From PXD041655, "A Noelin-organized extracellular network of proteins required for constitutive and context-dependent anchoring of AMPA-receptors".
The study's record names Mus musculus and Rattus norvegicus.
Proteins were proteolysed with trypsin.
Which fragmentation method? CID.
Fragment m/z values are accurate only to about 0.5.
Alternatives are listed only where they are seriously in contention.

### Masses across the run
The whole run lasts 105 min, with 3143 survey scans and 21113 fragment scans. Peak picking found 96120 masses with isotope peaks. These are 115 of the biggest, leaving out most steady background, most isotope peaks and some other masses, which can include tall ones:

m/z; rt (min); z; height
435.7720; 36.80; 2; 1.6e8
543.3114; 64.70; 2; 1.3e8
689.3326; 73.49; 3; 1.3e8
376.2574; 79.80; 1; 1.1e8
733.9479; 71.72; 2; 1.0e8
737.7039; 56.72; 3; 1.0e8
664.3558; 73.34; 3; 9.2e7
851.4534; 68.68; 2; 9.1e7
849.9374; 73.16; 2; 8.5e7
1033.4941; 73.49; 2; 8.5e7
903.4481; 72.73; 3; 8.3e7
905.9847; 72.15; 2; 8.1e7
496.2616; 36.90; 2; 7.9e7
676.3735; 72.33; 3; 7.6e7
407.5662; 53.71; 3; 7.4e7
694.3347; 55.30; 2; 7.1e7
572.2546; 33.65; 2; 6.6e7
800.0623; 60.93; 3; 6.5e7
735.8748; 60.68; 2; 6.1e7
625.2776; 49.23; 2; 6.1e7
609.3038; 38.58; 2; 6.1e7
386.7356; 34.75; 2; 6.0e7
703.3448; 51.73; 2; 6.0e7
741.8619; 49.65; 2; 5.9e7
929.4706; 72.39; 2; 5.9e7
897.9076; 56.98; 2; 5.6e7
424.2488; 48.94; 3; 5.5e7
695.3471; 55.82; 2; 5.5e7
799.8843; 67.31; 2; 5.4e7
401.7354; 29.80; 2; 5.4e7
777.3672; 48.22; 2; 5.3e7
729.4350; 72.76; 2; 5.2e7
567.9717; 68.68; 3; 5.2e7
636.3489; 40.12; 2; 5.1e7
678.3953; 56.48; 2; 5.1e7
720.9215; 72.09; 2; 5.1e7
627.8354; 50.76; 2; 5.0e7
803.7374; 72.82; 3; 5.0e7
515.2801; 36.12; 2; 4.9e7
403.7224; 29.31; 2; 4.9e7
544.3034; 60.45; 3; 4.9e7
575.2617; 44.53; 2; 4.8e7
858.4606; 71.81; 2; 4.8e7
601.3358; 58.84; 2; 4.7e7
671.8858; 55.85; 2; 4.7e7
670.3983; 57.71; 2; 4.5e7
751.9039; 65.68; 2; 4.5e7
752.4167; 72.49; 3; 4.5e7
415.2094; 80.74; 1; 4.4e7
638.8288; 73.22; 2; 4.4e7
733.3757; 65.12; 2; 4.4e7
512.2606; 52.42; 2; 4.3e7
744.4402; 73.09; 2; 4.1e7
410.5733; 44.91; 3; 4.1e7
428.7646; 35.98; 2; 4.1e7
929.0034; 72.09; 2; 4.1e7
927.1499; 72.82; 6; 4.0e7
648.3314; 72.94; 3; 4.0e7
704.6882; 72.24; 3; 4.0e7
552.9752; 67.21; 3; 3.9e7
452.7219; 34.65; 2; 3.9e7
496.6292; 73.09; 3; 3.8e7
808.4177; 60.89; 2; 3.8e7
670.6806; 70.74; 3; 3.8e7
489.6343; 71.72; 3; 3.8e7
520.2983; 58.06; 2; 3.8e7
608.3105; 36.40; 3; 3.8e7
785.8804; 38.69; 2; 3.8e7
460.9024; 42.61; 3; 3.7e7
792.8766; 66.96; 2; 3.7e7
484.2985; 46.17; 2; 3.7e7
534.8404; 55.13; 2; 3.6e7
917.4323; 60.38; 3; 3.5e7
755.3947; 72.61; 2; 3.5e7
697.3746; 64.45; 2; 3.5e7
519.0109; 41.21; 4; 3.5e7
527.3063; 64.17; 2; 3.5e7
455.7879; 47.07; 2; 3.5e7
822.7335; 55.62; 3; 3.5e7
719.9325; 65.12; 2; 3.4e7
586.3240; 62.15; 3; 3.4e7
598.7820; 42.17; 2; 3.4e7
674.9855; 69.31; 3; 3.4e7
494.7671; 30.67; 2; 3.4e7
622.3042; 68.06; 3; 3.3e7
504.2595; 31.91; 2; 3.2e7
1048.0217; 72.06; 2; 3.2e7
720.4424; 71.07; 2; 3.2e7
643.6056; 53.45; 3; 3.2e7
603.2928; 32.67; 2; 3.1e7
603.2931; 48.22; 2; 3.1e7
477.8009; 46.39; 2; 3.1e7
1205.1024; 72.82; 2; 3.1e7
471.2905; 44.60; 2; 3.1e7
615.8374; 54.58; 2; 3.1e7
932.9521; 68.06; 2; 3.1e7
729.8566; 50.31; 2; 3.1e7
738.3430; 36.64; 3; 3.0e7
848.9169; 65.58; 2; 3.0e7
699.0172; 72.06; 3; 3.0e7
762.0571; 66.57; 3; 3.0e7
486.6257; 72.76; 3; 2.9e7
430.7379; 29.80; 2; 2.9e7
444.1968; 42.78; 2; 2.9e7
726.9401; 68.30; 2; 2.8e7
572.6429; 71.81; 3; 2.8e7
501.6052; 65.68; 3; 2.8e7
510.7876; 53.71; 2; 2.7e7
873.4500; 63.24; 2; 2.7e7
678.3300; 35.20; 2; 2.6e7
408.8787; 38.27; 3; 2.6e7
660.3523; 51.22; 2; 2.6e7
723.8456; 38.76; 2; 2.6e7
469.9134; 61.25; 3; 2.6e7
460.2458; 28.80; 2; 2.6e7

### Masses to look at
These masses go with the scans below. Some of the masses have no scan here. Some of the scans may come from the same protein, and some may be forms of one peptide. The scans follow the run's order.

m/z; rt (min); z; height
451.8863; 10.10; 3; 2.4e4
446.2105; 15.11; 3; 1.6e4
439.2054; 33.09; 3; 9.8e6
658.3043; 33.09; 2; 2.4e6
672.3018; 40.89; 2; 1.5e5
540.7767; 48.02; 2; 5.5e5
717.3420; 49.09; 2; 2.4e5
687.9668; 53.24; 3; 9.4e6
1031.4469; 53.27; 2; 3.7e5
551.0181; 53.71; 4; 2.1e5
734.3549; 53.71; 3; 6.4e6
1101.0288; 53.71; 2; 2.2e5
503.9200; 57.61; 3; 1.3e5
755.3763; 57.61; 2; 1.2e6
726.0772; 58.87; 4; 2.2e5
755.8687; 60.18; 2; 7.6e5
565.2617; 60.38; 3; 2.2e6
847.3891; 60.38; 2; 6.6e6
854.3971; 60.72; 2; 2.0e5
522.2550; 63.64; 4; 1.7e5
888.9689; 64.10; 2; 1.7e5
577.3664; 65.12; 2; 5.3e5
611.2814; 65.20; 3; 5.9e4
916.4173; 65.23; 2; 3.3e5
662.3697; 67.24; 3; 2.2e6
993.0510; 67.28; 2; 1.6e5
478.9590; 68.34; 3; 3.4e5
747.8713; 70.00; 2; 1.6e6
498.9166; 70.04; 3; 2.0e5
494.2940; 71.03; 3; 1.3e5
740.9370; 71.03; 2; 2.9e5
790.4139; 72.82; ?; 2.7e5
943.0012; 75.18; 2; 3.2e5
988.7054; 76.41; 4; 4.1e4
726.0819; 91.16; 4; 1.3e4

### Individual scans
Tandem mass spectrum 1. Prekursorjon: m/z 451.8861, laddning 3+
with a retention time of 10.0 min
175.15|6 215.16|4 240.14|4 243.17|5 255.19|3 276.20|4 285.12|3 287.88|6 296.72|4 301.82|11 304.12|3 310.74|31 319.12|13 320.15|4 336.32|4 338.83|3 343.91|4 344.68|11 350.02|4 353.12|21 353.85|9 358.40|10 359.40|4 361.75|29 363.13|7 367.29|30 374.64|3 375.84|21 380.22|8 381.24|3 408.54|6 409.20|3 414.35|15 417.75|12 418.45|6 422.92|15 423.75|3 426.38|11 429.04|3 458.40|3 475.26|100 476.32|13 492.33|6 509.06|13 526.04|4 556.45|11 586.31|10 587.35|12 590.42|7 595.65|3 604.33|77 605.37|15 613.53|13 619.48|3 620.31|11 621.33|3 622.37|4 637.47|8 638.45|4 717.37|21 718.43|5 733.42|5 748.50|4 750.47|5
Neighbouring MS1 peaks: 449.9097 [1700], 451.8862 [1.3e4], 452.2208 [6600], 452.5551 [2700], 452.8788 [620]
Fragment annotation:
- y1 +R, 175.15
- y2 +E, 304.12
- y4 +GN, 475.26
- y5 +E, 604.33
- y6 +L, 717.37
- y9++ +HEQ, 556.45
- y10++ +N, 613.53
- b2 +KN, 243.17
- b3 +H, 380.22
- b5 +EQ, 637.47
- b5++, 319.12
- b6 +L, 750.47
- b6++, 375.84
- b10++, 590.42
- y5-H2O, 586.31
- y7-H2O++, 414.35
- b5-NH3, 620.31
- a2, 215.16
- y4 isotope, 476.32
- y5 isotope, 605.37
- b5-NH3 isotope, 621.33
- b5 isotope, 638.45
- y6 isotope, 718.43
Best match: KNHEQLEGNER
Match confidence: firm, 99%
Protein: Glutamate receptor 3 (Gria3, Q9Z2W9)

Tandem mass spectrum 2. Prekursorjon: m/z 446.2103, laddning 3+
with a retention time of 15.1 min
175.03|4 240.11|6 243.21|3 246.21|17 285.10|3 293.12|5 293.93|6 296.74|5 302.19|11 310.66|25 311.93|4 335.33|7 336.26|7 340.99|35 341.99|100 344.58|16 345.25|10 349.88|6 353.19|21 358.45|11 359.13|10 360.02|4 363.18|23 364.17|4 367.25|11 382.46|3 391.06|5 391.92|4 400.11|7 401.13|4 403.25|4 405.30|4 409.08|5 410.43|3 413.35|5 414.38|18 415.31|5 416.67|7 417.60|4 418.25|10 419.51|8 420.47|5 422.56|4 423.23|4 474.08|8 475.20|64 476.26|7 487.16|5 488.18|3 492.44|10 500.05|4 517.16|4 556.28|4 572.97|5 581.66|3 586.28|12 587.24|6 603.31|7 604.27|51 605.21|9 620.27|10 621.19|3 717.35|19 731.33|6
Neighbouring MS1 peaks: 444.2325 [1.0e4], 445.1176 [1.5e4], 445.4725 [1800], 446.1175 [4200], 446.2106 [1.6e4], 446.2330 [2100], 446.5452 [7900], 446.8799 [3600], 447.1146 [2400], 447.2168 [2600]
Against scan 1, this peptide measures about 17.03 Da lighter. Recurring here: that scan's y1, y4, y5, y6 and y9++. Shifted by that mass, divided by the ion's charge: scan 1's b3 to 363.18, b5 to 620.27, b5++ to 310.66, b6++ to 367.25.
Fragment annotation:
- y1 +R, 175.03
- y3 +NE, 418.25
- y4 +G, 475.20
- y5 +E, 604.27
- y6 +L, 717.35
- y6++, 359.13
- y9++ +HEQ, 556.28
- b3 +KN[-17.0265]H, 363.18
- b5 +EQ, 620.27
- b5++, 310.66
- b6++ +L, 367.25
- y5-H2O, 586.28
- y7-H2O++, 414.38
- b3-H2O or b9+++, 345.25
- b3 isotope, 364.17
- y4 isotope, 476.26
- y5 isotope, 605.21
- b5 isotope, 621.19
Best match: KN[-17.0265]HEQLEGNER
Match confidence: fair, 70%
Protein: Glutamate receptor 3 (Gria3, Q9Z2W9), if the peptide is right

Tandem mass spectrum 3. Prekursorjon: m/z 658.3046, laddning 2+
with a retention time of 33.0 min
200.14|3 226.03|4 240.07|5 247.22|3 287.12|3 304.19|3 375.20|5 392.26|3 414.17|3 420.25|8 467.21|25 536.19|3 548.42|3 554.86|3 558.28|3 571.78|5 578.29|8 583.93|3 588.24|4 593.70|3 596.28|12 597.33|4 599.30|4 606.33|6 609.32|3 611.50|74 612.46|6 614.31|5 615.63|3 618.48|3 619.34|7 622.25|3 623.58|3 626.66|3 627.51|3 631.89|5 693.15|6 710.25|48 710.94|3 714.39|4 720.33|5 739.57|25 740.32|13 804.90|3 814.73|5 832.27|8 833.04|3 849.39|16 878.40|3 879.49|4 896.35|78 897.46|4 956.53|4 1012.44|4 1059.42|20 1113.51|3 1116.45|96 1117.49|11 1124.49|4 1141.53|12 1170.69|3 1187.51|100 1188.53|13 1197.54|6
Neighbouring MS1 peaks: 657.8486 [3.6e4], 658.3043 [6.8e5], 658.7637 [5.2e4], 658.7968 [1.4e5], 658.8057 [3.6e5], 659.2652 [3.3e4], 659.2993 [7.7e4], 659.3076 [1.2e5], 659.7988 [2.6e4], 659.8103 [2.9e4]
Fragment annotation:
- y2 +ER, 304.19
- y3 +Y, 467.21
- y4 +E, 596.28
- y5 +N, 710.25
- y6 +W, 896.35
- y7 +Y, 1059.42
- y8 +G, 1116.45
- y9 +A, 1187.51
- b2 +KA, 200.14
- b4 +GY, 420.25
- b5 +W, 606.33
- b6 +N, 720.33
- b7 +E, 849.39
- b8 +Y, 1012.44
- b9 +E, 1141.53
- y2-NH3, 287.12
- y6-H2O, 878.40
- b3-NH3, 240.07
- b5-H2O, 588.24
- b7-NH3, 832.27
- b9-NH3, 1124.49
- a4, 392.26
- a9, 1113.51
- y4 isotope, 597.33
- y6 isotope, 897.46
- y8 isotope, 1117.49
- y9 isotope, 1188.53
Best match: KAGYWNEYER
Match confidence: firm, 99%
Protein: Glutamate receptor 3 (Gria3, Q9Z2W9)

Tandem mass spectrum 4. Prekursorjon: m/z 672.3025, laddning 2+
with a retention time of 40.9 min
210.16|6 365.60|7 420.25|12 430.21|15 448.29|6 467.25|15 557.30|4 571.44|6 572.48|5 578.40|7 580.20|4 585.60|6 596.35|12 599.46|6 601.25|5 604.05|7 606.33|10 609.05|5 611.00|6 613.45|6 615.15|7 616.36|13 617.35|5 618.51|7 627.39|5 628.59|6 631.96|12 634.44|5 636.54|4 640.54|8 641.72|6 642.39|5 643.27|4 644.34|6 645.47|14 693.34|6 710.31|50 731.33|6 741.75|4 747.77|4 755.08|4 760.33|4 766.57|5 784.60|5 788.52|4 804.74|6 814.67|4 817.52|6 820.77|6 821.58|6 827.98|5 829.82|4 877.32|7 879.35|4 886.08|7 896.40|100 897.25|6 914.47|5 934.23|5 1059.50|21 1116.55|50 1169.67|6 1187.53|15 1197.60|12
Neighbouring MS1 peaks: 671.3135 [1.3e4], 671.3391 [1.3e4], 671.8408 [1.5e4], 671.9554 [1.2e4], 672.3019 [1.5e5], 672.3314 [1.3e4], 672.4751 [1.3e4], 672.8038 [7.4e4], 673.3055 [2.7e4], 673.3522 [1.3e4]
Fragment annotation:
- y3 +YER, 467.25
- y4 +E, 596.35
- y5 +N, 710.31
- y6 +W, 896.40
- y7 +Y, 1059.50
- y8 +G, 1116.55
- y9 +A, 1187.53
- b4, 448.29
- b5 +W, 634.44
- b7 +NE, 877.32
- y5-NH3, 693.34
- y6-NH3, 879.35
- b2-H2O, 210.16
- b4-H2O, 430.21
- b5-H2O, 616.36
- b6-NH3, 731.33
- a4, 420.25
- a5, 606.33
- y6 isotope, 897.25
Best match: K[+27.9949]AGYWNEYER
Match confidence: tentative, 45%
Could also be: [+27.9949]-KAGYWNEYER - tentative, 40%
Positional isomers that this scan does not fully resolve.
Protein: Glutamate receptor 3 (Gria3, Q9Z2W9)

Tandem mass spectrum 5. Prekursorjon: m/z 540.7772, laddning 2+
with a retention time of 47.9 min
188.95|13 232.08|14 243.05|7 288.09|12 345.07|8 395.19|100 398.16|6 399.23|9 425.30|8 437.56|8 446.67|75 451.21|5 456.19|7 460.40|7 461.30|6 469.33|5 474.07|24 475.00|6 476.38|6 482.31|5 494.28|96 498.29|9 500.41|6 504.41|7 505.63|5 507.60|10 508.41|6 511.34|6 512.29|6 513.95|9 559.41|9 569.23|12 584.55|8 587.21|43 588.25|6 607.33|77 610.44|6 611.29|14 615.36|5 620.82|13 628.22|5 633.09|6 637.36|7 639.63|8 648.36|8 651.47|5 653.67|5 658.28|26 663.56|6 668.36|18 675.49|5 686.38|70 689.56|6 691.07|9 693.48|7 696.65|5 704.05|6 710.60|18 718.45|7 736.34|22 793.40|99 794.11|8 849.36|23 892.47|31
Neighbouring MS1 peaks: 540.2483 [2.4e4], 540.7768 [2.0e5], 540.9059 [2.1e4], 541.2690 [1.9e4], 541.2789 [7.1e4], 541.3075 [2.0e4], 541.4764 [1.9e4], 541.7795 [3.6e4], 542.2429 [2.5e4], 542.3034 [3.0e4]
Fragment annotation:
- y2 +GR, 232.08
- y3 +Y, 395.19
- y4 +V, 494.28
- y5 +L, 607.33
- y6 +E, 736.34
- y7 +G, 793.40
- y8 +V, 892.47
- y8++, 446.67
- y9++ +M, 512.29
- b2 +GM, 188.95
- b3 +V, 288.09
- b4 +G, 345.07
- b5 +E, 474.07
- b6 +L, 587.21
- b7 +V, 686.38
- b8 +Y, 849.36
- b5-H2O, 456.19
- b6-H2O, 569.23
- b7-H2O, 668.36
- a7, 658.28
- b5 isotope, 475.00
- b6 isotope, 588.25
Best match: GMVGELVYGR
Match confidence: firm, 99%
Protein: Glutamate receptor 3 (Gria3, Q9Z2W9) (or a close relative)

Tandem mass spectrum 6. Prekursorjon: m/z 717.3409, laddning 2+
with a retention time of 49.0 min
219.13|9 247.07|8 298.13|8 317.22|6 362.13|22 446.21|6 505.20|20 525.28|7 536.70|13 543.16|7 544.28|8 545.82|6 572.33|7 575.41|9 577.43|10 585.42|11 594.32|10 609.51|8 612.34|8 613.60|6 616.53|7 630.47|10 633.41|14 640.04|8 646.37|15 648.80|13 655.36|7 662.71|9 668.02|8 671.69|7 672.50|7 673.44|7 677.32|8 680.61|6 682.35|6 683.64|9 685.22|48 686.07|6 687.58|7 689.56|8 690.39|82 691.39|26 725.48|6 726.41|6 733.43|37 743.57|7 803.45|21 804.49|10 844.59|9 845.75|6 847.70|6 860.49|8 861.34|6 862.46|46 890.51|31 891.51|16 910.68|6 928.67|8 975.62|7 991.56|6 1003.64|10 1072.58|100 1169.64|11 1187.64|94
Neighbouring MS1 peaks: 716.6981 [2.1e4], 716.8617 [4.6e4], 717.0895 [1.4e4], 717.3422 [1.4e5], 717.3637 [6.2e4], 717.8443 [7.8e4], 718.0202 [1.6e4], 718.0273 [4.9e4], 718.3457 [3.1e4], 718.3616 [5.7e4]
Fragment annotation:
- y4, 446.21
- y5 +E, 575.41
- y6 +A, 646.37
- y7 +S, 733.43
- y8 +E, 862.46
- y9 +I, 975.62
- y10 +P, 1072.58
- y11 +S[+27.9949], 1187.64
- y11++, 594.32
- b2 +M[+15.9949]V, 247.07
- b3 +S[+27.9949], 362.13
- b5 +PI, 572.33
- y11-H2O, 1169.64
- y11-H2O++, 585.42
- a2, 219.13
- a5, 544.28
- a6, 673.44
Best match: M[+15.9949]VS[+27.9949]PIESAEDLAK
Match confidence: good, 90%
Protein: Glutamate receptor 3 (Gria3, Q9Z2W9) (or a close relative)

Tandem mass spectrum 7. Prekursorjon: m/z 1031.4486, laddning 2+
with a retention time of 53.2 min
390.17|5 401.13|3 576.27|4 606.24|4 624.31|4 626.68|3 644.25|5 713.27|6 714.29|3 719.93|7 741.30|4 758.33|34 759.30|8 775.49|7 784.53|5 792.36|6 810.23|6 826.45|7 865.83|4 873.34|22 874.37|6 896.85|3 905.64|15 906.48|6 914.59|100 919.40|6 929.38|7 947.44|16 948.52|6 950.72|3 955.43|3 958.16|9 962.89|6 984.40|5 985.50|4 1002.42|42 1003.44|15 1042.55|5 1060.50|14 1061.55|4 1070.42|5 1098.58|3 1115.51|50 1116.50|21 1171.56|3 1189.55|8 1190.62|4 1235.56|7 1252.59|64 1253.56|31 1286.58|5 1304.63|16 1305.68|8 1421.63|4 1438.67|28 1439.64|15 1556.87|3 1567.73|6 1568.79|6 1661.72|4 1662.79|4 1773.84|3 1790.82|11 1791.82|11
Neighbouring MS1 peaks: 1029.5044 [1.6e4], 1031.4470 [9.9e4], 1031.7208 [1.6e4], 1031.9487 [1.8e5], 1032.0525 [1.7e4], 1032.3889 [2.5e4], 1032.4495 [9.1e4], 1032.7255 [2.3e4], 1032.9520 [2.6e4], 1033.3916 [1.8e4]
Fragment annotation:
- y3 +EPR, 401.13
- y5 +NE, 644.25
- y6 +N, 758.33
- y7 +D, 873.34
- y8 +E, 1002.42
- y9 +L, 1115.51
- y10 +H, 1252.59
- y11 +W, 1438.67
- y11++, 719.93
- y12 +E, 1567.73
- y12++, 784.53
- y13++ +Y, 865.83
- y14++ +P, 914.59
- y15++ +S, 958.16
- b5, 624.31
- b6 +W, 810.23
- b7 +H, 947.44
- b8 +L, 1060.50
- b9 +E, 1189.55
- b10 +D, 1304.63
- b13 +NNE, 1661.72
- b14 +E, 1790.82
- y6-NH3, 741.30
- y8-H2O, 984.40
- y9-NH3, 1098.58
- y10-NH3, 1235.56
- y11-NH3, 1421.63
- y14-H2O++, 905.64
- b5-H2O, 606.24
- b6-H2O, 792.36
- b7-H2O, 929.38
- b8-H2O, 1042.55
- b9-H2O, 1171.56
- b10-H2O, 1286.58
- b14-NH3, 1773.84
- a7, 919.40
- y6 isotope, 759.30
- y7 isotope, 874.37
- b7 isotope, 948.52
- y8 isotope, 1003.44
- b8 isotope, 1061.55
- y9 isotope, 1116.50
- b9 isotope, 1190.62
- y10 isotope, 1253.56
- b10 isotope, 1305.68
- y11 isotope, 1439.64
- y12 isotope, 1568.79
- b13 isotope, 1662.79
- b14 isotope, 1791.82
Best match: FSPYEWHLEDNNEEPR
Match confidence: firm, 99%
Protein: Glutamate receptor 3 (Gria3, Q9Z2W9)

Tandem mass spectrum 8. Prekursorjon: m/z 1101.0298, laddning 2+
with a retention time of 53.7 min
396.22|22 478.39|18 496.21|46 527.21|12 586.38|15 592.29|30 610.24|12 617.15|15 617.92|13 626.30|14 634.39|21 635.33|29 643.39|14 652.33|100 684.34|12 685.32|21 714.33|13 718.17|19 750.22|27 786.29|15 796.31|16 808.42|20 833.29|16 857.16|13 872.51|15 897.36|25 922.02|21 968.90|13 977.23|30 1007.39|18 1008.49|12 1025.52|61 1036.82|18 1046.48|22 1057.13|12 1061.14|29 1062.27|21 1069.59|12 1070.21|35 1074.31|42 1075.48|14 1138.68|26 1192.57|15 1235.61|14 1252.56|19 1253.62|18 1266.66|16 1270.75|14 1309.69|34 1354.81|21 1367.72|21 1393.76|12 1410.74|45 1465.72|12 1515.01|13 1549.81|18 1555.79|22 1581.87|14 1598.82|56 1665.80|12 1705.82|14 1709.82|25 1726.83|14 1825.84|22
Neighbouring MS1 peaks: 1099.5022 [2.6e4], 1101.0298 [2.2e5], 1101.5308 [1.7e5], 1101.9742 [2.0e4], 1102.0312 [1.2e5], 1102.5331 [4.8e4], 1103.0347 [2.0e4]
Fragment annotation:
- y5, 652.33
- y12++, 714.33
- y14++ +GM, 808.42
- y15++ +Q, 872.51
- y16++ +V, 922.02
- b5, 586.38
- b6 +G, 643.39
- b10, 1046.48
- b14, 1549.81
- y5-H2O, 634.39
- y7-NH3, 897.36
- y8-NH3, 1025.52
- y10-NH3, 1252.56
- y11-NH3, 1309.69
- y12-NH3, 1410.74
- y14-NH3, 1598.82
- y15-NH3, 1726.83
- y16-NH3, 1825.84
- y17-H2O++, 977.23
- b6-NH3, 626.30
- y5-NH3 or y10++, 635.33
- y10-NH3 isotope, 1253.62
Best match: MVQVQGMTGNIQFDTYGRR
Match confidence: good, 90%
Protein: Glutamate receptor 3 (Gria3, Q9Z2W9)

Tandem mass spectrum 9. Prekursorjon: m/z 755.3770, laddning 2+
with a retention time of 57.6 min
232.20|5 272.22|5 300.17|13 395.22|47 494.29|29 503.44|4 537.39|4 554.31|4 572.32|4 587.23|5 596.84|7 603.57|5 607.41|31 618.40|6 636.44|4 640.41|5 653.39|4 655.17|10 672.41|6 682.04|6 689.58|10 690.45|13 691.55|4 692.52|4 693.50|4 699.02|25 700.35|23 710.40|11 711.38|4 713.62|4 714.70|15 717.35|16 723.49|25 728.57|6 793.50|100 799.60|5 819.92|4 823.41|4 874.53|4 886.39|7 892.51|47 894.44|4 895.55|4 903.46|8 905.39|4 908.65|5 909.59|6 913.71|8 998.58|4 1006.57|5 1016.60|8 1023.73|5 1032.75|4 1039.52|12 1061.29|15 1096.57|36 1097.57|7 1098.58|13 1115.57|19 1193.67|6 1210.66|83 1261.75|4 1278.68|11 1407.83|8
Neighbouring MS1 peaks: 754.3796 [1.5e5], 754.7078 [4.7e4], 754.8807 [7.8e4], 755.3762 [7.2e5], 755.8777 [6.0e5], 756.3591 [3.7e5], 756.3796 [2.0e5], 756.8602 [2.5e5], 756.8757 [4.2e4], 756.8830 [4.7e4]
Relative to scan 5, this peptide measures about 429.20 Da heavier. Shared peaks include that scan's y2, y3, y4, y5, y7 and y8. Moved by the same mass: scan 5's b2 to 618.40 (b5 here), b3 to 717.35 (b6 here), b5 to 903.46 (b8 here), b6 to 1016.60 (b9 here), b7 to 1115.57 (b10 here).
Fragment annotation:
- y2 +GR, 232.20
- y3 +Y, 395.22
- y4 +V, 494.29
- y5 +L, 607.41
- y7 +GE, 793.50
- y8 +V, 892.51
- y9 +M[+15.9949], 1039.52
- y10 +G, 1096.57
- y11 +N, 1210.66
- y12++ +W, 699.02
- b2 +IW, 300.17
- b5 +NGM[+15.9949], 618.40
- b6 +V, 717.35
- b8 +GE, 903.46
- b9 +L, 1016.60
- b10 +V, 1115.57
- b11 +Y, 1278.68
- y8-H2O, 874.53
- y11-NH3, 1193.67
- b6-NH3, 700.35
- b8-NH3, 886.39
- b9-H2O, 998.58
- b10-NH3, 1098.58
- b11-NH3, 1261.75
- a2, 272.22
Best match: IWNGM[+15.9949]VGELVYGR
Match confidence: firm, 99%
Protein: Glutamate receptor 3 (Gria3, Q9Z2W9)

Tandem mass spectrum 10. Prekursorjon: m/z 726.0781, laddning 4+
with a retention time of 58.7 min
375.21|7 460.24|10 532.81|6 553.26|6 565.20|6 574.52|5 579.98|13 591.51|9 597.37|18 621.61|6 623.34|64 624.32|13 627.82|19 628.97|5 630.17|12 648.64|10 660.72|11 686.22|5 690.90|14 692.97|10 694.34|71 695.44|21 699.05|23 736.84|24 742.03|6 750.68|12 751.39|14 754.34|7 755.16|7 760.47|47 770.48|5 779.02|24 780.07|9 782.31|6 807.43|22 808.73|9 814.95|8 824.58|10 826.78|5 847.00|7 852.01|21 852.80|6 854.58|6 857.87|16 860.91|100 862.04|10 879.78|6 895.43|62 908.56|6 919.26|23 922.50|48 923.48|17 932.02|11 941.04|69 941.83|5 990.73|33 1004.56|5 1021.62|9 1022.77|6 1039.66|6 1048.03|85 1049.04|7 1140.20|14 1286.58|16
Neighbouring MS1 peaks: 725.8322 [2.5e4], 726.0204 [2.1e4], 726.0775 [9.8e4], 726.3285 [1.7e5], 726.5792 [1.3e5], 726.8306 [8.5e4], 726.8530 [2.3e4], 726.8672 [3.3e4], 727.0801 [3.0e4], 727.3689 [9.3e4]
Fragment annotation:
- y4, 460.24
- y5 +Y, 623.34
- y6 +A, 694.34
- y7 +L, 807.43
- y8 +D, 922.50
- y9 +V, 1021.62
- y10++ +C[+57.0215], 591.51
- b6, 751.39
- b11++, 686.22
- b12++ +E, 750.68
- b14++ +GY, 860.91
- b15++ +C[+57.0215], 941.04
- b15+++, 627.82
- b16++ +V, 990.73
- b18+++ +DL, 736.84
- b19++ +A, 1140.20
- b19+++, 760.47
- b21+++ +YE, 857.87
- b23+++ +IA, 919.26
- y9-NH3, 1004.56
- b13-H2O++, 770.48
- b15-H2O++, 932.02
- b16+++ or y16+++, 660.72
- b17+++ or y17+++, 699.05
- b14-H2O++ or b21-H2O+++, 852.01
- b22+++ or a8, 895.43
- y5 isotope, 624.32
- y6 isotope, 695.44
- y9 isotope, 1022.77
Best match: NHEQLEGN[+0.9840]ERYEGYC[+57.0215]VDLAYEIAK
Match confidence: fair, 75%
Could also be: N[+0.9840]HEQLEGNERYEGYC[+57.0215]VDLAYEIAK - speculative, 10%
Positional isomers that this scan does not fully resolve.
Protein: Glutamate receptor 3 (Gria3, Q9Z2W9)

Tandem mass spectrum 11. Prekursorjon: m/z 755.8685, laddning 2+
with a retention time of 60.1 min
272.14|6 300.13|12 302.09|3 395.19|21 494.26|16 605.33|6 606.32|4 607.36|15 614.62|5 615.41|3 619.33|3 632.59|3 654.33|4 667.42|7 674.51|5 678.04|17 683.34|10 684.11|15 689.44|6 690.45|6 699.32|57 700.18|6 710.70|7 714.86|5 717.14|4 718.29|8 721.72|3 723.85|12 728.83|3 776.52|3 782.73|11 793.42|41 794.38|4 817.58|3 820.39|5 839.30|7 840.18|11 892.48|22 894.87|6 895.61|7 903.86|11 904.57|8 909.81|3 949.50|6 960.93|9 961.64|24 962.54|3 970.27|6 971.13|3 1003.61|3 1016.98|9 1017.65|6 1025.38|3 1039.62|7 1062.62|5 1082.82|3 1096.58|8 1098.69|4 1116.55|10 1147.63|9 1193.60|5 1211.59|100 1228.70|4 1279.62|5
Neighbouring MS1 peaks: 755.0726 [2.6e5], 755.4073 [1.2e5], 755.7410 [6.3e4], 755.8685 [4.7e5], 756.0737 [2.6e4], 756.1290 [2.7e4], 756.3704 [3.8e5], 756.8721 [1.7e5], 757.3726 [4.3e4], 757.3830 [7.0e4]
Relative to scan 9, the neutral mass is about 0.98 Da heavier. Shared peaks include scan 9's y3, y4, y5, y7, y8, y9, y10 and y12++.
Fragment annotation:
- y3 +YGR, 395.19
- y4 +V, 494.26
- y5 +L, 607.36
- y7 +GE, 793.42
- y8 +V, 892.48
- y9 +M[+15.9949], 1039.62
- y10 +G, 1096.58
- y11 +N[+0.9840], 1211.59
- y12++ +W, 699.32
- b2 +IW, 300.13
- b5 +N[+0.9840]GM[+15.9949], 619.33
- b6 +V, 718.29
- b10, 1116.55
- b11 +Y, 1279.62
- y11-H2O, 1193.60
- a2, 272.14
- y7 isotope, 794.38
Best match: IWN[+0.9840]GM[+15.9949]VGELVYGR
Match confidence: firm, 99%
Protein: Glutamate receptor 3 (Gria3, Q9Z2W9)

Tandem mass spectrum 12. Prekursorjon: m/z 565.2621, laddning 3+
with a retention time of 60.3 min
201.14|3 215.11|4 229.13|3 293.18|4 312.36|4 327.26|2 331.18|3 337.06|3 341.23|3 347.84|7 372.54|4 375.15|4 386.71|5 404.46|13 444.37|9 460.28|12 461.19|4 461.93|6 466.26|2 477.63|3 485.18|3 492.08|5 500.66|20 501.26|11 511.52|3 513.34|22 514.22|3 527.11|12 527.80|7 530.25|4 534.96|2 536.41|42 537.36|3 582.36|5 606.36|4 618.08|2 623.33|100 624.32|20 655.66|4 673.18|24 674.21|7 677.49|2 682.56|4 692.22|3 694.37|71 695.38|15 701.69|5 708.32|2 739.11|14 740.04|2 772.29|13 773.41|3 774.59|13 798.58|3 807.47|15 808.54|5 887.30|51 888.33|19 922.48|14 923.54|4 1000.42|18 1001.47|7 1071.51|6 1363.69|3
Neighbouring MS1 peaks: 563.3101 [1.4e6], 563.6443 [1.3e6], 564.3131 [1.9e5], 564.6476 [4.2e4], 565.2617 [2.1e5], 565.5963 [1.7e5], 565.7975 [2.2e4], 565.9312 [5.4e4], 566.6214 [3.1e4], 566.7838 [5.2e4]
Fragment annotation:
- y3 +IAK, 331.18
- y4 +E, 460.28
- y5 +Y, 623.33
- y5++, 312.36
- y6 +A, 694.37
- y6++, 347.84
- y7 +L, 807.47
- y7++, 404.46
- y8 +D, 922.48
- y8++, 461.93
- y9++ +V, 511.52
- b2 +YE, 293.18
- b4 +GY, 513.34
- b5 +C[+57.0215], 673.18
- b6 +V, 772.29
- b7 +D, 887.30
- b7++, 444.37
- b8 +L, 1000.42
- b8++, 500.66
- b9 +A, 1071.51
- b9++, 536.41
- b11 +YE, 1363.69
- b12++ +I, 739.11
- b13++ +A, 774.59
- y2-NH3, 201.14
- y5-NH3, 606.36
- b9-H2O++, 527.11
- a4, 485.18
- y4 isotope, 461.19
- b4 isotope, 514.22
- y5 isotope, 624.32
- b5 isotope, 674.21
- y6 isotope, 695.38
- b6 isotope, 773.41
- y7 isotope, 808.54
- b7 isotope, 888.33
- y8 isotope, 923.54
- b8 isotope, 1001.47
Best match: YEGYC[+57.0215]VDLAYEIAK
Match confidence: firm, 99%
Protein: Glutamate receptor 3 (Gria3, Q9Z2W9)

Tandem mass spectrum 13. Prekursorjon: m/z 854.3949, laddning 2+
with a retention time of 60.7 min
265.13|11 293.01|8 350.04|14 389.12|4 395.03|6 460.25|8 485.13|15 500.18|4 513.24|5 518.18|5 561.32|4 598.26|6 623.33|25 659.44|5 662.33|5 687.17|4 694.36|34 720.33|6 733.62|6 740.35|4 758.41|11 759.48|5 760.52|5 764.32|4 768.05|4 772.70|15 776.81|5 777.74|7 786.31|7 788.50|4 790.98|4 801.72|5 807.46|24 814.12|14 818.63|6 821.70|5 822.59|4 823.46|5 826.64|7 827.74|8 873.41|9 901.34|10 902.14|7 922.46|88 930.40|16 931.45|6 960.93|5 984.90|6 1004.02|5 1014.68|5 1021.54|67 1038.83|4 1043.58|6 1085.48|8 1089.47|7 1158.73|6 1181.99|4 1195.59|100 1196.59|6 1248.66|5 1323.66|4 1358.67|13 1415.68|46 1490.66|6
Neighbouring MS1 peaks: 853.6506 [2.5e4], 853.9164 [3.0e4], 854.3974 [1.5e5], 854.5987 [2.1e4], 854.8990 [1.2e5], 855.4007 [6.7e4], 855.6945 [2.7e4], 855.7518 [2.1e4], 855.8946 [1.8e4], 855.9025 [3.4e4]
Compared with scan 12, the neutral mass is about 14.01 Da heavier. Shared peaks include scan 12's b2, b4, y4, y5, y6, y7 and y8. Shifted by that mass: that scan's b5 to 687.17, b6 to 786.31, b7 to 901.34, b9 to 1085.48.
Fragment annotation:
- y4, 460.25
- y5 +Y, 623.33
- y6 +A, 694.36
- y7 +L, 807.46
- y8 +D, 922.46
- y9 +V, 1021.54
- y10 +C[+71.0371], 1195.59
- y10++, 598.26
- y11 +Y, 1358.67
- y12 +G, 1415.68
- y13++ +E, 772.70
- b2 +YE, 293.01
- b3 +G, 350.04
- b4 +Y, 513.24
- b5 +C[+71.0371], 687.17
- b6 +V, 786.31
- b7 +D, 901.34
- b9 +LA, 1085.48
- b10 +Y, 1248.66
- b12 +EI, 1490.66
- a2, 265.13
- a4, 485.13
- a6, 758.41
- a7, 873.41
- y10 isotope, 1196.59
Best match: YEGYC[+71.0371]VDLAYEIAK
Match confidence: good, 90%
Protein: Glutamate receptor 3 (Gria3, Q9Z2W9)

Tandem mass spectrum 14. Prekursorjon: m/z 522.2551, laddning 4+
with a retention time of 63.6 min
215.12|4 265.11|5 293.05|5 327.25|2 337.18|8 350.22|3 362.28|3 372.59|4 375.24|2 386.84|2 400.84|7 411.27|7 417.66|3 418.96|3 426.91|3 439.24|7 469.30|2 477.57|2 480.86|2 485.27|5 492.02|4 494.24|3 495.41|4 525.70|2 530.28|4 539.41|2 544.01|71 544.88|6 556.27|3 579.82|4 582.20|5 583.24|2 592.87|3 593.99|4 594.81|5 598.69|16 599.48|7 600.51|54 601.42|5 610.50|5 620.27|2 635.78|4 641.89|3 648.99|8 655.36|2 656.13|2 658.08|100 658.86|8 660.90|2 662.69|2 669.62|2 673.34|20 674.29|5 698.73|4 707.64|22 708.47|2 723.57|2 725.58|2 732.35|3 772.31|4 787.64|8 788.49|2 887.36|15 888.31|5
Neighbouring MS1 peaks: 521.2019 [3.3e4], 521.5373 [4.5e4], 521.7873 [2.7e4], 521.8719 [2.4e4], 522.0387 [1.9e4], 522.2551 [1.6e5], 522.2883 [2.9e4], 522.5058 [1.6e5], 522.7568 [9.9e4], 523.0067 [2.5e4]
Compared with scan 12, the neutral mass is about 392.23 Da heavier. Shared peaks include scan 12's b2, b5, b6 and b7. Moved by the same mass, divided by the ion's charge: that scan's y3 to 723.57 (y6 here), y6++ to 544.01 (y9++ here), y7++ to 600.51 (y10++ here), y8++ to 658.08 (y11++ here), y9++ to 707.64 (y12++ here).
Fragment annotation:
- y3 +HVR, 411.27
- y4 +K, 539.41
- y5 +A, 610.50
- y6 +I, 723.57
- y9++ +AYE, 544.01
- y10++ +L, 600.51
- y11++ +D, 658.08
- y12++ +V, 707.64
- y15+++ +GYC[+57.0215], 598.69
- b2 +YE, 293.05
- b3 +G, 350.22
- b5 +YC[+57.0215], 673.34
- b6 +V, 772.31
- b7 +D, 887.36
- a2, 265.11
- b5 isotope, 674.29
- b7 isotope, 888.31
Best match: YEGYC[+57.0215]VDLAYEIAKHVR
Match confidence: firm, 99%
Protein: Glutamate receptor 3 (Gria3, Q9Z2W9)

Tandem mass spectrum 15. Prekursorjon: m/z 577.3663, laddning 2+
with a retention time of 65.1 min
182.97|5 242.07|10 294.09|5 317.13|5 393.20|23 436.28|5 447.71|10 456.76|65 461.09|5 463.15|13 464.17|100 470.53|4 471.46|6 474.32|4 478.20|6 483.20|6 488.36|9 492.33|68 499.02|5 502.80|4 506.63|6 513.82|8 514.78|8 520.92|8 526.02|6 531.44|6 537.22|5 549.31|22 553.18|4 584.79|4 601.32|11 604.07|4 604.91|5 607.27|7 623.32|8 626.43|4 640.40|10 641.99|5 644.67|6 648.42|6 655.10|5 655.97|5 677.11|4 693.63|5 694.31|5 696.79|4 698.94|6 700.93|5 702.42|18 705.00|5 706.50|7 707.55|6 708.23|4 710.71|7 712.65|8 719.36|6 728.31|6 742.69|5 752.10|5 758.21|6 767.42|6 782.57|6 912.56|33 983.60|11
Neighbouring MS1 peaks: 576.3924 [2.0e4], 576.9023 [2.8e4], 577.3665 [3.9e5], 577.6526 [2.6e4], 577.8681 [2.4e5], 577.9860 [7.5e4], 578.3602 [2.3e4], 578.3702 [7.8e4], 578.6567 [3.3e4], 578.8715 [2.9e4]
Fragment annotation:
- y4, 488.36
- y5 +I, 601.32
- y6 +T, 702.42
- y8 +PL, 912.56
- y8++, 456.76
- y9 +A, 983.60
- y9++, 492.33
- b3 +AVA, 242.07
- b8, 767.42
- b7-H2O, 648.42
Best match: AVAPLTITLVR
Match confidence: firm, 99%
Protein: Glutamate receptor 3 (Gria3, Q9Z2W9) (or a close relative)

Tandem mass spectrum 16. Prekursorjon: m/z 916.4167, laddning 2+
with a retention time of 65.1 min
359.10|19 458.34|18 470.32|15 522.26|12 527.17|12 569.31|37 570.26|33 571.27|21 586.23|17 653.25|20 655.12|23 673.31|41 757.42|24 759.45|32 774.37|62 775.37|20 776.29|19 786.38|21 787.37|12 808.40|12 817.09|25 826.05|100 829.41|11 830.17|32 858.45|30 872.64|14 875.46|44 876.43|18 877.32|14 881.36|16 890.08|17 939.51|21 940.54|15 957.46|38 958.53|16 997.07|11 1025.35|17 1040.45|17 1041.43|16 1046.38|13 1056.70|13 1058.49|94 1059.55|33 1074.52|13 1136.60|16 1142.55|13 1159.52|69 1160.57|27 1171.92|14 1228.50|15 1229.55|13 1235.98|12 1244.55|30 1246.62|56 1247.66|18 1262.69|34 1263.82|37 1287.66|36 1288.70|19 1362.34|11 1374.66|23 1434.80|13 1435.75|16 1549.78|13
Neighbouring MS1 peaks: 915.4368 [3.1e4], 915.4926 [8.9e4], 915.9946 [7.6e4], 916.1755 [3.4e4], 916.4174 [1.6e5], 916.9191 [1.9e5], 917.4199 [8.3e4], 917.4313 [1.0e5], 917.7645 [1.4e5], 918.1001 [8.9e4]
Compared with scan 8, this peptide measures about 369.23 Da lighter. The peaks in common include that scan's b5, b10 and b14.
Fragment annotation:
- y5, 673.31
- y6 +I, 786.38
- y8 +GN, 957.46
- y9 +T, 1058.49
- y11 +GM, 1246.62
- y12 +Q, 1374.66
- b3 +MVQ, 359.10
- b4 +V, 458.34
- b5 +Q, 586.23
- b7 +GM, 774.37
- b8 +T, 875.46
- b10 +GN, 1046.38
- b11 +I, 1159.52
- b12 +Q, 1287.66
- b13 +F, 1434.80
- b14 +D, 1549.78
- y4-H2O, 527.17
- y9-H2O, 1040.45
- b5-NH3, 569.31
- b7-NH3, 757.42
- b8-NH3, 858.45
- b11-NH3, 1142.55
- b7 isotope, 775.37
- y6 isotope, 787.37
- b8 isotope, 876.43
- y8 isotope, 958.53
- y9 isotope, 1059.55
- b11 isotope, 1160.57
- y11 isotope, 1247.66
- b12 isotope, 1288.70
Best match: MVQVQGMTGNIQFDTY
Match confidence: firm, 99%
Protein: Glutamate receptor 3 (Gria3, Q9Z2W9)

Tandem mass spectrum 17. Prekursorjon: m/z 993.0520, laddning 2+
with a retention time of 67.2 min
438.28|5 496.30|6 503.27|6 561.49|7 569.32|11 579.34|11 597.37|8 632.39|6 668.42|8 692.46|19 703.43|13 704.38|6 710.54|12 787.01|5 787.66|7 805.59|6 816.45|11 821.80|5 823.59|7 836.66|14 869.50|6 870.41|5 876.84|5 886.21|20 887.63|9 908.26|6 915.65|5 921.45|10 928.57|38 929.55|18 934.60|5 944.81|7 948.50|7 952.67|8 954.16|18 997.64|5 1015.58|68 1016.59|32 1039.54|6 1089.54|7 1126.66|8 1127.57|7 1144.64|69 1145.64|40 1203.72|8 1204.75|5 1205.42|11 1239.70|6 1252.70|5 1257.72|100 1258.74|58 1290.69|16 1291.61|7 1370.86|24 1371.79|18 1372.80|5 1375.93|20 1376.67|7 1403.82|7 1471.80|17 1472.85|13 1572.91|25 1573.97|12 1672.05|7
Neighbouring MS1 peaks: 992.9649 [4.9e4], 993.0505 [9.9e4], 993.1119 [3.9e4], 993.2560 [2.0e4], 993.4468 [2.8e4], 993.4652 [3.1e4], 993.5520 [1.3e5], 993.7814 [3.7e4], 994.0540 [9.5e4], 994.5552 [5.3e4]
Fragment annotation:
- y3 +YKK, 438.28
- y4 +M, 569.32
- y5 +V, 668.42
- y7 +PY, 928.57
- y8 +S, 1015.58
- y9 +E, 1144.64
- y10 +L, 1257.72
- y11 +I, 1370.86
- y12 +T, 1471.80
- y13 +T, 1572.91
- y13++, 787.01
- y14 +V, 1672.05
- y14++, 836.66
- y15++ +V, 886.21
- y8-H2O, 997.64
- y9-H2O, 1126.66
- y10-H2O, 1239.70
- b5-H2O, 496.30
- b6-H2O, 597.37
- b7-H2O, 710.54
- b8-H2O, 823.59
- b9-H2O, 952.67
- y7 isotope, 929.55
- y8 isotope, 1016.59
- y9 isotope, 1145.64
- y10 isotope, 1258.74
- y11 isotope, 1371.79
- y12 isotope, 1472.85
- y13 isotope, 1573.97
Best match: TIVVTTILESPYVMYKK
Match confidence: firm, 99%
Protein: Glutamate receptor 3 (Gria3, Q9Z2W9)

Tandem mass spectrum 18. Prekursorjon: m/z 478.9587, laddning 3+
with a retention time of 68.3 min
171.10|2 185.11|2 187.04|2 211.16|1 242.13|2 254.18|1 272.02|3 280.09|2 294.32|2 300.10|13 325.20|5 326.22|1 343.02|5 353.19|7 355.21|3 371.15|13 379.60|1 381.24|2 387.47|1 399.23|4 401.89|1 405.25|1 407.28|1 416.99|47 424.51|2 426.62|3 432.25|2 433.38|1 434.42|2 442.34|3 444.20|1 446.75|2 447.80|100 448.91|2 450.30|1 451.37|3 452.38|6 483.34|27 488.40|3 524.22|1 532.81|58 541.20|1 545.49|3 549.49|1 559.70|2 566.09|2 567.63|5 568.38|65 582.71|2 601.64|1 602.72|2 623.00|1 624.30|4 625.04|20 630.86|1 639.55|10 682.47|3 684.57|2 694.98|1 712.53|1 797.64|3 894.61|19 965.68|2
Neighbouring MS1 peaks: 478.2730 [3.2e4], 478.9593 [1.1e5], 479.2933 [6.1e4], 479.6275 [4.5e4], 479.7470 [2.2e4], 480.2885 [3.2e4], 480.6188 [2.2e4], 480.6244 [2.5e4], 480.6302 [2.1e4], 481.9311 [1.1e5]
Fragment annotation:
- y4, 488.40
- y6 +T[-18.0106]I, 684.57
- y7 +L, 797.64
- y7++, 399.23
- y8 +P, 894.61
- y8++, 447.80
- y9 +A, 965.68
- y9++, 483.34
- y10++ +V, 532.81
- y11++ +A, 568.38
- y12++ +I, 625.04
- y13++ +D, 682.47
- b2 +AD, 187.04
- b3 +I, 300.10
- b4 +A, 371.15
- b4-H2O, 353.19
- b5-H2O, 452.38
- a5, 442.34
Best match: ADIAVAPLT[-18.0106]ITLVR
Match confidence: fair, 80%
Could also be: ADIAVAPLTIT[-18.0106]LVR - speculative, 10%
Positional isomers that this scan does not fully resolve.
Protein: Glutamate receptor 3 (Gria3, Q9Z2W9)

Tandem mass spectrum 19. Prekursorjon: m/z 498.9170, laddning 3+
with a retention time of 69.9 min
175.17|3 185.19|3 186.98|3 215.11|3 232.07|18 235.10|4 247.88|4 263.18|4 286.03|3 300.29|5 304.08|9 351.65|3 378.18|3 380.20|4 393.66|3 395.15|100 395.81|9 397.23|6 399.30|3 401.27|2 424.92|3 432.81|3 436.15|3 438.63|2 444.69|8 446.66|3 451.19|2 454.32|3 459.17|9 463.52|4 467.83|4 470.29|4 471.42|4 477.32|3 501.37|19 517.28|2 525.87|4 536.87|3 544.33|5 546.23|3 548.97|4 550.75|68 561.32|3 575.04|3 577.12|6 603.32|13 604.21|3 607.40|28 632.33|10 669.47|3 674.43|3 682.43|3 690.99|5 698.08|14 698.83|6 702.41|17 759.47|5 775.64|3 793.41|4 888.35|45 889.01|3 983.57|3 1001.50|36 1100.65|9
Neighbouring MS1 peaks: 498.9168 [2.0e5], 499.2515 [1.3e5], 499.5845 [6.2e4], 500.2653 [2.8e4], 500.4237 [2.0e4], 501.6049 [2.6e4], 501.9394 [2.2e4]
Relative to scan 11, the neutral mass is about 15.99 Da lighter. Recurring here: that scan's b2, y3, y5 and y7. Shifted by that mass: scan 11's b5 to 603.32, b6 to 702.41, b10 to 1100.65.
Fragment annotation:
- y1 +R, 175.17
- y2 +G, 232.07
- y3 +Y, 395.15
- y5 +LV, 607.40
- y5++, 304.08
- y7 +GE, 793.41
- b2 +IW, 300.29
- b5 +N[+0.9840]GM, 603.32
- b6 +V, 702.41
- b7 +G, 759.47
- b8 +E, 888.35
- b9 +L, 1001.50
- b9++, 501.37
- b10 +V, 1100.65
- b10++, 550.75
- b11++ +Y, 632.33
- y3-NH3, 378.18
- y4-NH3, 477.32
- b4-H2O, 454.32
- b5 isotope, 604.21
Best match: IWN[+0.9840]GMVGELVYGR
Match confidence: good, 90%
Protein: Glutamate receptor 3 (Gria3, Q9Z2W9)

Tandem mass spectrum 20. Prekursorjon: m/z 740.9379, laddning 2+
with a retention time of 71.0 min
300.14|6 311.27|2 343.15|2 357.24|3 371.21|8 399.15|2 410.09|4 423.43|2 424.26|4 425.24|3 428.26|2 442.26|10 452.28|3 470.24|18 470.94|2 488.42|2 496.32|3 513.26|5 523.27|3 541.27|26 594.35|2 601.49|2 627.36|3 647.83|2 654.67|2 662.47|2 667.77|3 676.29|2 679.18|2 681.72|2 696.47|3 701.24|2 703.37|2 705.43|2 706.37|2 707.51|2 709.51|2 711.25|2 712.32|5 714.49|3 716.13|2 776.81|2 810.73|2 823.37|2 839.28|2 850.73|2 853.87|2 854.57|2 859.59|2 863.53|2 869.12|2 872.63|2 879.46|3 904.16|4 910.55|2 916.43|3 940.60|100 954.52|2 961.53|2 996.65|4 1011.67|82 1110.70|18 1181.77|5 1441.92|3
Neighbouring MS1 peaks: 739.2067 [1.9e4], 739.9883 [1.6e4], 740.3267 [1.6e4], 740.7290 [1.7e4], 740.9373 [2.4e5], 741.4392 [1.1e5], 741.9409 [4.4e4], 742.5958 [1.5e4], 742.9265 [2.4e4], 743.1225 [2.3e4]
Fragment annotation:
- y4, 488.42
- y5 +I, 601.49
- y8 +PLT[+27.9949], 940.60
- y8++, 470.94
- y9 +A, 1011.67
- y10 +V, 1110.70
- y11 +A, 1181.77
- b3 +ADI, 300.14
- b4 +A, 371.21
- b5 +V, 470.24
- b6 +A, 541.27
- b5-H2O, 452.28
- b6-H2O, 523.27
- a4, 343.15
- a5, 442.26
- a6, 513.26
Best match: ADIAVAPLT[+27.9949]ITLVR
Match confidence: good, 85%
Protein: Glutamate receptor 3 (Gria3, Q9Z2W9)

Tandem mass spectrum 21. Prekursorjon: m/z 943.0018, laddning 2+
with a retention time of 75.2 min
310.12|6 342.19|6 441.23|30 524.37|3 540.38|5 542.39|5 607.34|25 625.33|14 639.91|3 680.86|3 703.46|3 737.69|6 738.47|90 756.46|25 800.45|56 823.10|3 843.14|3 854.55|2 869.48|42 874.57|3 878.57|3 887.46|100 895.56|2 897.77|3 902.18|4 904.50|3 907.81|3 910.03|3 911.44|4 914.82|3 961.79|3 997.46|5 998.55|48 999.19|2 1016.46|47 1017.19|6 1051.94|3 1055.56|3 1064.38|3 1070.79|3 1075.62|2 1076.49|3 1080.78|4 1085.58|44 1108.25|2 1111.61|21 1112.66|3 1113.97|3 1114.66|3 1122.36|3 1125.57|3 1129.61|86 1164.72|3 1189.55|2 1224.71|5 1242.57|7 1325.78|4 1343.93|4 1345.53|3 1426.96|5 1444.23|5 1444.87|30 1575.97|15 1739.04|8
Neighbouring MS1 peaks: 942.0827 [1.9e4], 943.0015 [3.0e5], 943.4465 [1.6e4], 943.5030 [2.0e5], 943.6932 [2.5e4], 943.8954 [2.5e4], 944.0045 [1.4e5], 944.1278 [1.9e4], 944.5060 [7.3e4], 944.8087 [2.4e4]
Fragment annotation:
- y2 +YK, 310.12
- y4 +VM, 540.38
- y5 +Y, 703.46
- y6 +P, 800.45
- y7 +S, 887.46
- y8 +E, 1016.46
- y9 +L, 1129.61
- y10 +I, 1242.57
- y15++, 878.57
- b3 +[+27.9949]-TIV, 342.19
- b5 +VT, 542.39
- b7 +TI, 756.46
- b8 +L, 869.48
- b9 +E, 998.55
- b10 +S, 1085.58
- b14, 1575.97
- y9-H2O, 1111.61
- y10-H2O, 1224.71
- y11-H2O, 1325.78
- b5-H2O, 524.37
- b6-H2O, 625.33
- b7-H2O, 738.47
- b11-H2O, 1164.72
- y3 or b4, 441.23
- b13 or y12, 1444.87
- b15 or y15-NH3, 1739.04
Best match: [+27.9949]-TIVVTTILESPYVMYK
Match confidence: good, 85%
Protein: Glutamate receptor 3 (Gria3, Q9Z2W9)

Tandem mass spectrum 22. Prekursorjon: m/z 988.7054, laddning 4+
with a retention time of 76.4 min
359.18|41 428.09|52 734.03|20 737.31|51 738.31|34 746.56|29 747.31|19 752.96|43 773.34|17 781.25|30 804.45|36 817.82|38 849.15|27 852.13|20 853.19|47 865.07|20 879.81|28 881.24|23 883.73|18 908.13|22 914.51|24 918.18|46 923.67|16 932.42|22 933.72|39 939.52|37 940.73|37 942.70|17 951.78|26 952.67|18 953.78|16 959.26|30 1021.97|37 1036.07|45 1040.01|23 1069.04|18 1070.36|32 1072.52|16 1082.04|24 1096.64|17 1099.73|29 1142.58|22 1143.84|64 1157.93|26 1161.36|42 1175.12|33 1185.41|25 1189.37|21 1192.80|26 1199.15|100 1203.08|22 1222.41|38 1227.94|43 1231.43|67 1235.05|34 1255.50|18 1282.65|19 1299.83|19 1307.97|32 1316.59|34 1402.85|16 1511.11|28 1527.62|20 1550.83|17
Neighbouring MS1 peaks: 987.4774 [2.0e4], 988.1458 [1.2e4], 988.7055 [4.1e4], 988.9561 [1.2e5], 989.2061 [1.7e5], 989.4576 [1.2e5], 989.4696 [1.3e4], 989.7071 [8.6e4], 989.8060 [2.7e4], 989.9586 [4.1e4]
Fragment annotation:
- y3 +SPR, 359.18
- y7, 804.45
- y8 +Q, 932.42
- y13++, 734.03
- y20++, 1157.93
- y21++ +F, 1231.43
- y23++ +GI, 1316.59
- b4, 428.09
- b7 +PPD, 737.31
- b14++, 746.56
- b19++, 1070.36
- b20++ +F, 1143.84
- b24++, 1307.97
- y27-H2O++, 1550.83
- b9-NH3 or y8-H2O, 914.51
- y26++ or b27++, 1511.11
Best match: DPQSPPDPPNEFGIFNSLWFSLGAFMQQGC[+57.0215]DISPR
Match confidence: good, 90%
Protein: Glutamate receptor 3 (Gria3, Q9Z2W9)

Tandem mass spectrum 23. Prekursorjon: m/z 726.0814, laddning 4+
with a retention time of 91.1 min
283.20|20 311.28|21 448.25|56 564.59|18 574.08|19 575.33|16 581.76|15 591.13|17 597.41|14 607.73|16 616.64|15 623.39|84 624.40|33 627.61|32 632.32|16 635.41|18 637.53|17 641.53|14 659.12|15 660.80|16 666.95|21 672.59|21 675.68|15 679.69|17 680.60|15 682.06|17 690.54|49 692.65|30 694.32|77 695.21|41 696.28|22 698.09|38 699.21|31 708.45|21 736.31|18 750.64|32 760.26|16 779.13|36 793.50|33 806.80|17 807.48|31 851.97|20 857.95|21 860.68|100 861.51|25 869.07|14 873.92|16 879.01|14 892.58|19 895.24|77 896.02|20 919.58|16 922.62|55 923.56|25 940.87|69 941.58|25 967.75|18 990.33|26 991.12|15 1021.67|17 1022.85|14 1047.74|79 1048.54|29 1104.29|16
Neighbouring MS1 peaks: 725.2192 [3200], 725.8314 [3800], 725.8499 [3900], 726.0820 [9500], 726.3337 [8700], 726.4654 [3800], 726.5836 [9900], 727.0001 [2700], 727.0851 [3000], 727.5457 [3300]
Fragment annotation:
- y5, 623.39
- y6 +A, 694.32
- y7 +L, 807.48
- y8 +D, 922.62
- y9 +V, 1021.67
- b12++, 750.64
- b13++ +G, 779.13
- b14++ +Y, 860.68
- b15++ +C[+57.0215], 940.87
- b15+++, 627.61
- b17++ +VD, 1047.74
- b18++ +L, 1104.29
- b22+++, 895.24
- y16++ or b16++, 990.33
- y5 isotope, 624.40
- y6 isotope, 695.21
- y8 isotope, 923.56
- y9 isotope, 1022.85
Best match: NHEQLEGNERYEGYC[+57.0215]VDLAYEIAK with an M+1 precursor
Match confidence: tentative, 60%
Could also be: N[+0.9840]HEQLEGNERYEGYC[+57.0215]VDLAYEIAK - speculative, 15%; NHEQ[+0.9840]LEGNERYEGYC[+57.0215]VDLAYEIAK - speculative, 5%; NHEQLEGN[+0.9840]ERYEGYC[+57.0215]VDLAYEIAK - speculative, 5%
Protein: Glutamate receptor 3 (Gria3, Q9Z2W9)

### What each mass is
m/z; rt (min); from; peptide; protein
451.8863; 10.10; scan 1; KNHEQLEGNER; Gria3
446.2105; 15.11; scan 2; KN[-17.0265]HEQLEGNER (uncertain); Gria3, if the peptide is right
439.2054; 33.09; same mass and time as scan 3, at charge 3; KAGYWNEYER; Gria3
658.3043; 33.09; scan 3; KAGYWNEYER; Gria3
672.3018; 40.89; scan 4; K[+27.9949]AGYWNEYER (site uncertain); Gria3
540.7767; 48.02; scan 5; GMVGELVYGR; Gria3 (or a close relative)
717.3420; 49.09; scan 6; M[+15.9949]VS[+27.9949]PIESAEDLAK; Gria3 (or a close relative)
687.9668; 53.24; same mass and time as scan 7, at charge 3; FSPYEWHLEDNNEEPR; Gria3
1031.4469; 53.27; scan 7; FSPYEWHLEDNNEEPR; Gria3
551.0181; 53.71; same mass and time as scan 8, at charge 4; MVQVQGMTGNIQFDTYGRR; Gria3
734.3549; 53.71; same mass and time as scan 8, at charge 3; MVQVQGMTGNIQFDTYGRR; Gria3
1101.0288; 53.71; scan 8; MVQVQGMTGNIQFDTYGRR; Gria3
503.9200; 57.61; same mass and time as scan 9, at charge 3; IWNGM[+15.9949]VGELVYGR; Gria3
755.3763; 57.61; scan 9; IWNGM[+15.9949]VGELVYGR; Gria3
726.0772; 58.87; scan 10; NHEQLEGN[+0.9840]ERYEGYC[+57.0215]VDLAYEIAK (site uncertain); Gria3
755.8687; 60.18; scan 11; IWN[+0.9840]GM[+15.9949]VGELVYGR; Gria3
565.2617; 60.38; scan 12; YEGYC[+57.0215]VDLAYEIAK; Gria3
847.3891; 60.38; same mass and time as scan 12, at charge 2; YEGYC[+57.0215]VDLAYEIAK; Gria3
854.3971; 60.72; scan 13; YEGYC[+71.0371]VDLAYEIAK; Gria3
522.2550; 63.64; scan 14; YEGYC[+57.0215]VDLAYEIAKHVR; Gria3
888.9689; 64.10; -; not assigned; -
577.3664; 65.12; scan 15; AVAPLTITLVR; Gria3 (or a close relative)
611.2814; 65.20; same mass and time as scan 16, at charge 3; MVQVQGMTGNIQFDTY; Gria3
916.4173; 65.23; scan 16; MVQVQGMTGNIQFDTY; Gria3
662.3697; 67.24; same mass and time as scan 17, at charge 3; TIVVTTILESPYVMYKK; Gria3
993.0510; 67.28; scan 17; TIVVTTILESPYVMYKK; Gria3
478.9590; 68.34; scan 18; ADIAVAPLT[-18.0106]ITLVR (site uncertain); Gria3
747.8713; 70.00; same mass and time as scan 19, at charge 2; IWN[+0.9840]GMVGELVYGR; Gria3
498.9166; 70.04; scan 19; IWN[+0.9840]GMVGELVYGR; Gria3
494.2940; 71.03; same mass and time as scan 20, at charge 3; ADIAVAPLT[+27.9949]ITLVR; Gria3
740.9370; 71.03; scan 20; ADIAVAPLT[+27.9949]ITLVR; Gria3
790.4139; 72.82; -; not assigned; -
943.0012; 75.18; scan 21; [+27.9949]-TIVVTTILESPYVMYK; Gria3
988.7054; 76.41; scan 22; DPQSPPDPPNEFGIFNSLWFSLGAFMQQGC[+57.0215]DISPR; Gria3
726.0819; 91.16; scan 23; NHEQLEGNERYEGYC[+57.0215]VDLAYEIAK with an M+1 precursor (modification uncertain); Gria3

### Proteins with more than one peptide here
- Scans 1, 3, 4, 5, 6, 7, 8, 9, 10, 11, 12, 13, 14, 15, 16, 17, 18, 19, 20, 21, 22 and 23: 16 peptides of Glutamate receptor 3 (Gria3, Q9Z2W9). These scans cover residues 354-372, 389-398, 418-461, 483-509, 570-620 and 655-667 of its 888 residues. 3 of the peptides could also come from a close relative. Scan 2 may belong here too.